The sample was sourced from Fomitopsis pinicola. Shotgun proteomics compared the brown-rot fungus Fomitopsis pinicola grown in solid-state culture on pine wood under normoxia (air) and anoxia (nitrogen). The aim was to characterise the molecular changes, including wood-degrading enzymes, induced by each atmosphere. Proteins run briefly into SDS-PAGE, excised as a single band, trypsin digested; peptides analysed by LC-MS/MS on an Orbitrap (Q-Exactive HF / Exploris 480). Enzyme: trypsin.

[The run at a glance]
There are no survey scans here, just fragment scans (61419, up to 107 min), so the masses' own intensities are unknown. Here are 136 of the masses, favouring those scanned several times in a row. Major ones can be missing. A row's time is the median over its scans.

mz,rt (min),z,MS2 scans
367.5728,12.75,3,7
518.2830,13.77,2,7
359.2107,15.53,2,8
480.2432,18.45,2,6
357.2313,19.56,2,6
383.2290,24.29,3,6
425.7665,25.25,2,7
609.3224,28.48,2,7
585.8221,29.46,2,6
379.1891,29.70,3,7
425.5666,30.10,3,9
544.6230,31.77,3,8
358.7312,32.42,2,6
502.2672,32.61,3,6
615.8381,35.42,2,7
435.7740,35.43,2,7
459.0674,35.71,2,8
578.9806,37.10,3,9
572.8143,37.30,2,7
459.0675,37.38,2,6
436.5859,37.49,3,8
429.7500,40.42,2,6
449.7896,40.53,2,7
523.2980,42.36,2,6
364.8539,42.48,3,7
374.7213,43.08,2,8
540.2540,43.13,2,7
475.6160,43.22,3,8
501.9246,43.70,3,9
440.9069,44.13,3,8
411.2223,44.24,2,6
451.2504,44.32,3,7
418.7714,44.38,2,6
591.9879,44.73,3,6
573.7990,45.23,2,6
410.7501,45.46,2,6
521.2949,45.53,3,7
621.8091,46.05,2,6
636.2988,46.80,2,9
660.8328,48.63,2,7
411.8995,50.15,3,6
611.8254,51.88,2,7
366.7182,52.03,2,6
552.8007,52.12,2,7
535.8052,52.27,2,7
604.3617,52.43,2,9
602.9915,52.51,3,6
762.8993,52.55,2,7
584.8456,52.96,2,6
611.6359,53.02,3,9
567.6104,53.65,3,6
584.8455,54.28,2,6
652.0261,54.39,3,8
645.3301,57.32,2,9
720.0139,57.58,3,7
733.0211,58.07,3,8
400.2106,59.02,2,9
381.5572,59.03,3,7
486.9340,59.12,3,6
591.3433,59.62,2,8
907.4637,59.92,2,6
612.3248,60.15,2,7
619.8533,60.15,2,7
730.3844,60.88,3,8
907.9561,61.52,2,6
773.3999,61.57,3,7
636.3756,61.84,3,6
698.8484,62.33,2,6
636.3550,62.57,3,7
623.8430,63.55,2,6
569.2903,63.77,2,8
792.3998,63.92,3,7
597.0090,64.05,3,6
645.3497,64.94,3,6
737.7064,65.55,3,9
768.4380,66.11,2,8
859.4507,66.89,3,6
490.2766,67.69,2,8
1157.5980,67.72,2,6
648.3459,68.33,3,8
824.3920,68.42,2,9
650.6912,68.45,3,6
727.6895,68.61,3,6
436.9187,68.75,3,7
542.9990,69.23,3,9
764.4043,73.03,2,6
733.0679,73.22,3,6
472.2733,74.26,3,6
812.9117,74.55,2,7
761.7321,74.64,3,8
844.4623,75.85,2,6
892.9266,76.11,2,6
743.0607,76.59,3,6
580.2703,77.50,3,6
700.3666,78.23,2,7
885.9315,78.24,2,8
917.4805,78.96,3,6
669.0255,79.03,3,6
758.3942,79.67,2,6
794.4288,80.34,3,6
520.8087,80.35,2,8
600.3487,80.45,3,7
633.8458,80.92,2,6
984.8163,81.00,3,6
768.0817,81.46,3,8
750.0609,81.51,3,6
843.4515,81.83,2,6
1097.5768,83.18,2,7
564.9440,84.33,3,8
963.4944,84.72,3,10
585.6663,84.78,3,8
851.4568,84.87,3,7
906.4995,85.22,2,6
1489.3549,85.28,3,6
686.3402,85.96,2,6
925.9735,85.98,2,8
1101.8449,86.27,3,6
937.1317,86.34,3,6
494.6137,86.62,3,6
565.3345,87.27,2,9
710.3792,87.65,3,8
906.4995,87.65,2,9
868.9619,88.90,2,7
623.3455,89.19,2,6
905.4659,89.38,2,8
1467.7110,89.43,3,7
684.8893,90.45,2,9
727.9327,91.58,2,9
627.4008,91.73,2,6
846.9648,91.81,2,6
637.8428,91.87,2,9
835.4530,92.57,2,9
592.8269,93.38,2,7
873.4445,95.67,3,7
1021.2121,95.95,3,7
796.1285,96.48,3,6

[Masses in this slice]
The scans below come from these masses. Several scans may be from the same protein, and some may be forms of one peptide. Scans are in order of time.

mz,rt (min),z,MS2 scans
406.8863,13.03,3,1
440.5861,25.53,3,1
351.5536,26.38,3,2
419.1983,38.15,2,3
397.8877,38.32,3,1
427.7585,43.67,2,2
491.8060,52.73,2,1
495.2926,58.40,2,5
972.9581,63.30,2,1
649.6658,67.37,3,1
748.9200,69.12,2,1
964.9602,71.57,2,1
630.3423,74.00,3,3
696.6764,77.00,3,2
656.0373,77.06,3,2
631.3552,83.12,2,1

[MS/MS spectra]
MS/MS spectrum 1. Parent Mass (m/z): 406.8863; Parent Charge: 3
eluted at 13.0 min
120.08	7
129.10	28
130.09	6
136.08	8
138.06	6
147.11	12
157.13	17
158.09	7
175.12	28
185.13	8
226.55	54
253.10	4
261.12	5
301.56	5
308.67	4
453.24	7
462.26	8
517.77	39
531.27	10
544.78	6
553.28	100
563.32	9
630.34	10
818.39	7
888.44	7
Putative IDs:
* LAERGETSSLR (confident, 99%)
Protein: RuvB-like helicase (FOMPIDRAFT_1060638, S8FN50, Fomitopsis schrenkii)
Fragment ions:
175.12: y1
462.26: y4
563.32: y5
453.24: y8^2+
517.77: y9^2+
553.28: y10^2+
185.13: b2
158.09: y1-17
888.44: y8-17
544.78: y10-17^2+
157.13: a2

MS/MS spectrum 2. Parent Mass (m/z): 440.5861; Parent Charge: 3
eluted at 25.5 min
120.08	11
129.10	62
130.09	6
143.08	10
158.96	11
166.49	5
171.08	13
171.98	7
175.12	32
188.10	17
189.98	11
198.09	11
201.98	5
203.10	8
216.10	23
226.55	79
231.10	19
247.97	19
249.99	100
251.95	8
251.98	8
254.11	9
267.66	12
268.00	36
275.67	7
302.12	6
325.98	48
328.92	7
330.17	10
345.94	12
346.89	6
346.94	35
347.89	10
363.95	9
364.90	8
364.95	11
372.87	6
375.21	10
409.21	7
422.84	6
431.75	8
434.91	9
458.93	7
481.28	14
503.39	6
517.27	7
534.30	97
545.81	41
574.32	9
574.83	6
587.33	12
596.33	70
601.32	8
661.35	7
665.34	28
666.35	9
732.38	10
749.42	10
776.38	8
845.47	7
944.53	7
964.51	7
Putative IDs:
* KTEVLAEAFRR (confident, 99%)
Protein: RuvB-like helicase (FOMPIDRAFT_1060638, S8FN50, Fomitopsis schrenkii)
Fragment ions:
175.12: y1
749.42: y6
375.21: y6^2+
431.75: y7^2+
481.28: y8^2+
545.81: y9^2+
596.33: y10^2+
661.35: y5-17
732.38: y6-17
845.47: y7-17
944.53: y8-17
587.33: y10-18^2+
434.91: prec-17^3+
330.17: int TEV
120.08: imm F

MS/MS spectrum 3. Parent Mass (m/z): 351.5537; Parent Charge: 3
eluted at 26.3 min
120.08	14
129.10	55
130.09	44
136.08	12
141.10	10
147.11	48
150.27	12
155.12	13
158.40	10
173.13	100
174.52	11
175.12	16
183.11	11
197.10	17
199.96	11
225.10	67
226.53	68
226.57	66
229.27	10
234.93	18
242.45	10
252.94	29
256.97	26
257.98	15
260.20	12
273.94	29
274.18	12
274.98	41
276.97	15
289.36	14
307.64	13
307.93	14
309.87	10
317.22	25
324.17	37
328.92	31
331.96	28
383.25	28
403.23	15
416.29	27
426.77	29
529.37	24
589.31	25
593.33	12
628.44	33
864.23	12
Putative IDs:
* TVSHVIVGLK (confident, 99%)
Protein: RuvB-like helicase (FOMPIDRAFT_1060638, S8FN50, Fomitopsis schrenkii)
Fragment ions:
147.11: y1
260.20: y2
317.22: y3
416.29: y4
529.37: y5
628.44: y6
383.25: y7^2+
426.77: y8^2+
129.10: y1-18
130.09: y1-17
183.11: b2-18
173.13: a2
324.17: int VSH

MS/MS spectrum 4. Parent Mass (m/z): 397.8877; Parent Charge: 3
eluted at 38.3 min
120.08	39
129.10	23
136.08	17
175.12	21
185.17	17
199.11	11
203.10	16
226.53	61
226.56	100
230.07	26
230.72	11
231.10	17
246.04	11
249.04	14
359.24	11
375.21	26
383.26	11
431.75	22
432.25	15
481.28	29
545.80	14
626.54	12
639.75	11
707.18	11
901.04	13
Compared with scan 2, the neutral mass is about 128.10 Da lighter. The peaks in common include that scan's y1, y6^2+, y7^2+, y8^2+ and y9^2+.
Putative IDs:
* TEVLAEAFRR (probable, 95%)
Protein: RuvB-like helicase (FOMPIDRAFT_1060638, S8FN50, Fomitopsis schrenkii)
Fragment ions:
175.12: y1
375.21: y6^2+
431.75: y7^2+
481.28: y8^2+
545.80: y9^2+
231.10: b2
203.10: a2
120.08: imm F

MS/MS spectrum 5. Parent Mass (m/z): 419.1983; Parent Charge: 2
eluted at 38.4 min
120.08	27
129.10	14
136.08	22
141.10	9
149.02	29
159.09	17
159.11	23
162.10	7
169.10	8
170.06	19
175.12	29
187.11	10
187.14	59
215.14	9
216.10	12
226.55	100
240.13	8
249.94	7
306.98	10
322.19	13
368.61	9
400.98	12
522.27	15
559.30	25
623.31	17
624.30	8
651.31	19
Putative IDs: no confident match

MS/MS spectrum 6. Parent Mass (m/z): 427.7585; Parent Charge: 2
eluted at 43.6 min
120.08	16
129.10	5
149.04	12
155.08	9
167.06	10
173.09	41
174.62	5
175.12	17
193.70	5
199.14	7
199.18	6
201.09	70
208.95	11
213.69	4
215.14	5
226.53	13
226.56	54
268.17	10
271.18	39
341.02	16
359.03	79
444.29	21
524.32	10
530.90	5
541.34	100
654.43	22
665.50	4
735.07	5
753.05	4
Putative IDs:
* AELPGLVR (likely, 80%)
Protein: PPM-type phosphatase domain-containing protein (FOMPIDRAFT_1167964, S8DXY5, Fomitopsis schrenkii), if the peptide is right
Fragment ions:
175.12: y1
444.29: y4
541.34: y5
271.18: y5^2+
654.43: y6
201.09: b2
524.32: y5-17
173.09: a2
155.08: int PG
268.17: int LPG

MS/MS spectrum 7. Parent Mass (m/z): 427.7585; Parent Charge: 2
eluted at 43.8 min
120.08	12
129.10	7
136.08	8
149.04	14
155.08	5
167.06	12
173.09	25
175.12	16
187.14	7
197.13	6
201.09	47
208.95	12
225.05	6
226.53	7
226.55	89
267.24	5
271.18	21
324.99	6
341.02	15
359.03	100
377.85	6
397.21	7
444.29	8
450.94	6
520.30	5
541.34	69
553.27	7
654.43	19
Putative IDs:
* AELPGLVR (likely, 80%)
Protein: PPM-type phosphatase domain-containing protein (FOMPIDRAFT_1167964, S8DXY5, Fomitopsis schrenkii), if the peptide is right
Fragment ions:
175.12: y1
444.29: y4
541.34: y5
271.18: y5^2+
654.43: y6
201.09: b2
173.09: a2

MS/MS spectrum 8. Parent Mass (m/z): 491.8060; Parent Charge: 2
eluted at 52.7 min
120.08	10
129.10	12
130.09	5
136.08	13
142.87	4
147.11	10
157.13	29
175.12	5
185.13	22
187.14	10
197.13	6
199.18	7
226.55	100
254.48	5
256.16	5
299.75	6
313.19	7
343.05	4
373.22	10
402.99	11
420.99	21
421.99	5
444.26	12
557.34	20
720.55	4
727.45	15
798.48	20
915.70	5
Putative IDs:
* ALAGLLAPTR (confident, 99%)
Protein: Methyltransferase domain-containing protein (FOMPIDRAFT_1163729, S8FE81, Fomitopsis schrenkii)
Fragment ions:
175.12: y1
373.22: y3
444.26: y4
557.34: y5
727.45: y7
798.48: y8
185.13: b2
256.16: b3
313.19: b4
157.13: a2

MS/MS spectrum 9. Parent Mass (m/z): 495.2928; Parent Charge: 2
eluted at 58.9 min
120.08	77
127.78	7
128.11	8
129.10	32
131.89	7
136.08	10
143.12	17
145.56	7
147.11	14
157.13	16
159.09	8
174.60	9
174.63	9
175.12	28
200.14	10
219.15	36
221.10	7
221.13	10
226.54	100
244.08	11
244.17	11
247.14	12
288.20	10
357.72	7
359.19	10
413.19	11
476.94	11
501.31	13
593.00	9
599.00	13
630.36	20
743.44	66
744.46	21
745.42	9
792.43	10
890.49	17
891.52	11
Putative IDs:
* VFVNELLR (likely, 65%)
Protein: Uncharacterized protein (FOMPIDRAFT_1030690, S8E3V0, Fomitopsis schrenkii), if the peptide is right
Fragment ions:
175.12: y1
288.20: y2
743.44: y6
247.14: b2
219.15: a2
120.08: imm F

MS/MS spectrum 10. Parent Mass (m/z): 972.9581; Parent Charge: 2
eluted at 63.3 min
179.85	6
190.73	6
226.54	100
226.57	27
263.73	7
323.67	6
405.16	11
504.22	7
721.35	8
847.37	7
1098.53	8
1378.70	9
Putative IDs:
* VPFC[+57.0215]PM[+15.9949]VGSEVYSTEVK (possible, 60%)
Protein: RuvB-like helicase (FOMPIDRAFT_1060638, S8FN50, Fomitopsis schrenkii), if the peptide is right
Fragment ions:
1098.53: y10
721.35: y13^2+
504.22: b4
847.37: b7

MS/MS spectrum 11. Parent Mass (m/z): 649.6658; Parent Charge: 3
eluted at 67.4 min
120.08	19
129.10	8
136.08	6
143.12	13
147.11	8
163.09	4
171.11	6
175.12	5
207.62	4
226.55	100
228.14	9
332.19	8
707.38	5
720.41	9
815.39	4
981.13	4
Putative IDs:
* GLGLTPEGTASGDAAGFIGQK (probable, 90%)
Protein: RuvB-like helicase (FOMPIDRAFT_1060638, S8FN50, Fomitopsis schrenkii)
Fragment ions:
147.11: y1
332.19: y3
720.41: y7
171.11: b2
228.14: b3
129.10: y1-18
707.38: b8-18
143.12: a2
120.08: imm F

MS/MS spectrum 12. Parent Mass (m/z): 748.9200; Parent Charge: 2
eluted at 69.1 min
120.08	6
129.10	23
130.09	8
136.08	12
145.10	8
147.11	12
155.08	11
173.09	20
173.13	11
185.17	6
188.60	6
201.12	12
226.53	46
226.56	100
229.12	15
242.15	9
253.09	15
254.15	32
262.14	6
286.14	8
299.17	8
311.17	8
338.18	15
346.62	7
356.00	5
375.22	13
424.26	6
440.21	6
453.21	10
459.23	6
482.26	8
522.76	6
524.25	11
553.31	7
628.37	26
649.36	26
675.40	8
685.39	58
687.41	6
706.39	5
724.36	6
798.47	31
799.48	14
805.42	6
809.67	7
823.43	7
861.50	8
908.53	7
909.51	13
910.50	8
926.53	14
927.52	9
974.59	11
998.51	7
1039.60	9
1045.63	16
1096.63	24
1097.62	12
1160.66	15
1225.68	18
Putative IDs:
* ATVEGLQLGPGVLDK (confident, 99%)
Protein: RuvB-like helicase (FOMPIDRAFT_1060638, S8FN50, Fomitopsis schrenkii)
Fragment ions:
147.11: y1
262.14: y2
375.22: y3
628.37: y6
685.39: y7
798.47: y8
926.53: y9
1039.60: y10
1096.63: y11
1225.68: y12
173.09: b2
129.10: y1-18
130.09: y1-17
908.53: y9-18
909.51: y9-17
155.08: b2-18
254.15: b3-18
440.21: b5-18
553.31: b6-18
145.10: a2
286.14: int VEG
299.17: int GLQ
311.17: int GPGV
482.26: int PGVLD

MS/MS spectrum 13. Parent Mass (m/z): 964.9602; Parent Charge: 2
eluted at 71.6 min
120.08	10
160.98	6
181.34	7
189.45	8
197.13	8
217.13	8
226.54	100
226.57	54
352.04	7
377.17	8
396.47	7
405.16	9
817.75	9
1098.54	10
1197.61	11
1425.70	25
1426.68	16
Putative IDs:
* VPFC[+57.0215]PMVGSEVYSTEVK (probable, 90%)
Protein: RuvB-like helicase (FOMPIDRAFT_1060638, S8FN50, Fomitopsis schrenkii)
Fragment ions:
1098.54: y10
1197.61: y11
1425.70: y13
197.13: b2
405.16: int PFC[+57.0215]
120.08: imm F

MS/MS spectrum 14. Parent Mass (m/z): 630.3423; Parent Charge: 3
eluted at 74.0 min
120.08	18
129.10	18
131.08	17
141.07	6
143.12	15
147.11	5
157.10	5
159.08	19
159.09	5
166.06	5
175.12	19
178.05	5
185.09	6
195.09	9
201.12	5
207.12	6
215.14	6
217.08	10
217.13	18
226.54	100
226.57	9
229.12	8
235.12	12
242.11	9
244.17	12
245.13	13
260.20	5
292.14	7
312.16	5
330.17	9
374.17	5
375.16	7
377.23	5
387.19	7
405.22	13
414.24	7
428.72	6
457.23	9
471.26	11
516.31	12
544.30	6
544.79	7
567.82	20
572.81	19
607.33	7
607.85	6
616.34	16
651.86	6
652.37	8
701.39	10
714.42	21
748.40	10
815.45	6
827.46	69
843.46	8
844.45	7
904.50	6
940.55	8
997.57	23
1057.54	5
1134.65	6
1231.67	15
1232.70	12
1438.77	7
Putative IDs:
* GTTDIVAPHGIPVDLLDR (confident, 99%)
Protein: RuvB-like helicase (FOMPIDRAFT_1060638, S8FN50, Fomitopsis schrenkii)
Fragment ions:
175.12: y1
516.31: y4
827.46: y7
414.24: y7^2+
940.55: y8
997.57: y9
567.82: y10^2+
1231.67: y11
616.34: y11^2+
651.86: y12^2+
701.39: y13^2+
815.45: y15^2+
159.08: b2
375.16: b4
405.22: y7-18^2+
607.33: y11-18^2+
141.07: b2-18
242.11: b3-18
131.08: a2
292.14: int PHG
457.23: int DLLD

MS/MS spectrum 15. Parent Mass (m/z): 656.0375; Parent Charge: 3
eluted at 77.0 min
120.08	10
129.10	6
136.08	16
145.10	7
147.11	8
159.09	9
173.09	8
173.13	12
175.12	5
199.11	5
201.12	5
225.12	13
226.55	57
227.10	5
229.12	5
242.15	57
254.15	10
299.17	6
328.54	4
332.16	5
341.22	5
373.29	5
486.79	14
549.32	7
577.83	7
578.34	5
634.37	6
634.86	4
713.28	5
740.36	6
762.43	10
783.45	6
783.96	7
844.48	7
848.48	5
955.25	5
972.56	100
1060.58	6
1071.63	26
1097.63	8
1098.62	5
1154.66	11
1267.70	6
Compared with scan 12, the neutral mass is about 469.27 Da heavier. Shared peaks include that scan's b2. Moved by the same mass: that scan's y3 to 844.48 (y7 here), y6 to 1097.63 (y10 here), y7 to 1154.66 (y11 here).
Putative IDs:
* ATVEGLQLGPGVLDKLAER (probable, 90%)
Protein: RuvB-like helicase (FOMPIDRAFT_1060638, S8FN50, Fomitopsis schrenkii)
Fragment ions:
175.12: y1
844.48: y7
1097.63: y10
549.32: y10^2+
1154.66: y11
577.83: y11^2+
634.37: y12^2+
783.45: y15^2+
173.09: b2
254.15: b3-18
145.10: a2
Probably co-isolated: IQVPLFQQLAR [z=2] - b2 242.15, b3 341.22, y6 762.43, y8 972.56, y9 1071.63

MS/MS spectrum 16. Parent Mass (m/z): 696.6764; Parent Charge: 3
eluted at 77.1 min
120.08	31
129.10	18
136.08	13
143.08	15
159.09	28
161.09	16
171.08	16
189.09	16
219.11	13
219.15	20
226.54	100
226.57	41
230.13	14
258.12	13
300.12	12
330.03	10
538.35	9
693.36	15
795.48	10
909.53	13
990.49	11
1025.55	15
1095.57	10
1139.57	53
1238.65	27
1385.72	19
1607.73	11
Putative IDs:
* STEGAWAFVDDNVGTHLIR (probable, 90%)
Protein: PPM-type phosphatase domain-containing protein (FOMPIDRAFT_1167964, S8DXY5, Fomitopsis schrenkii)
Fragment ions:
538.35: y4
795.48: y7
909.53: y8
1139.57: y10
1238.65: y11
1385.72: y12
693.36: y12^2+
189.09: b2
171.08: b2-18
300.12: b3-18
161.09: a2
219.11: int AF
230.13: int AW-28
258.12: int AW
120.08: imm F
159.09: imm W

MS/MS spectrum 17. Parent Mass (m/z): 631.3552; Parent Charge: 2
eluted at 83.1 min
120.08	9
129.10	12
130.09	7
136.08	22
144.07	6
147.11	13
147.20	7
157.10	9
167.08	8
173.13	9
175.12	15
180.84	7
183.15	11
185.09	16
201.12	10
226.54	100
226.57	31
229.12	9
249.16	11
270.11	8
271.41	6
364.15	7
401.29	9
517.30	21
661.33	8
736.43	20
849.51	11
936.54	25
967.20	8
Putative IDs:
* LDPSIYEAILK (probable, 95%)
Protein: RuvB-like helicase (FOMPIDRAFT_1060638, S8FN50, Fomitopsis schrenkii)
Fragment ions:
147.11: y1
736.43: y6
849.51: y7
936.54: y8
517.30: y9^2+
229.12: b2
129.10: y1-18
130.09: y1-17
201.12: a2
364.15: int YEA
136.08: imm Y

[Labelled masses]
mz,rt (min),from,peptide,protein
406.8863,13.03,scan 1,LAERGETSSLR,RuvB-like helicase (S8FN50)
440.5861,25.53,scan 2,KTEVLAEAFRR,RuvB-like helicase (S8FN50)
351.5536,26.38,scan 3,TVSHVIVGLK,RuvB-like helicase (S8FN50)
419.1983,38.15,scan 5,unlabelled,-
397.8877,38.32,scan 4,TEVLAEAFRR,RuvB-like helicase (S8FN50)
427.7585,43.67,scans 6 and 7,AELPGLVR (uncertain),"PPM-type phosphatase domain-containing protein (S8DXY5), if the peptide is right"
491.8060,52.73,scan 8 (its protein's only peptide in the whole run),ALAGLLAPTR,Methyltransferase domain-containing protein (S8FE81) (rests on one peptide)
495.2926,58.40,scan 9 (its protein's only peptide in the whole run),VFVNELLR (uncertain),"Uncharacterized protein (S8E3V0), if the peptide is right (rests on one peptide)"
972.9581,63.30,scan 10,VPFC[+57.0215]PM[+15.9949]VGSEVYSTEVK (uncertain),"RuvB-like helicase (S8FN50), if the peptide is right"
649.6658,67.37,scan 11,GLGLTPEGTASGDAAGFIGQK,RuvB-like helicase (S8FN50)
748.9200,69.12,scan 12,ATVEGLQLGPGVLDK,RuvB-like helicase (S8FN50)
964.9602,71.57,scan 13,VPFC[+57.0215]PMVGSEVYSTEVK,RuvB-like helicase (S8FN50)
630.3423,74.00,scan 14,GTTDIVAPHGIPVDLLDR,RuvB-like helicase (S8FN50)
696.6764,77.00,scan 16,STEGAWAFVDDNVGTHLIR,PPM-type phosphatase domain-containing protein (S8DXY5)
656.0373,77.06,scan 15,ATVEGLQLGPGVLDKLAER,RuvB-like helicase (S8FN50)
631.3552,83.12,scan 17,LDPSIYEAILK,RuvB-like helicase (S8FN50)

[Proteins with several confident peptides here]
- Scans 1, 2, 3, 4, 11, 12, 13, 14, 15 and 17: 10 peptides of RuvB-like helicase (FOMPIDRAFT_1060638, S8FN50, Fomitopsis schrenkii). These scans cover residues 37-57, 105-132, 167-176, 186-196, 354-371 and 393-418 of its 473 residues. Scan 10 may belong here too.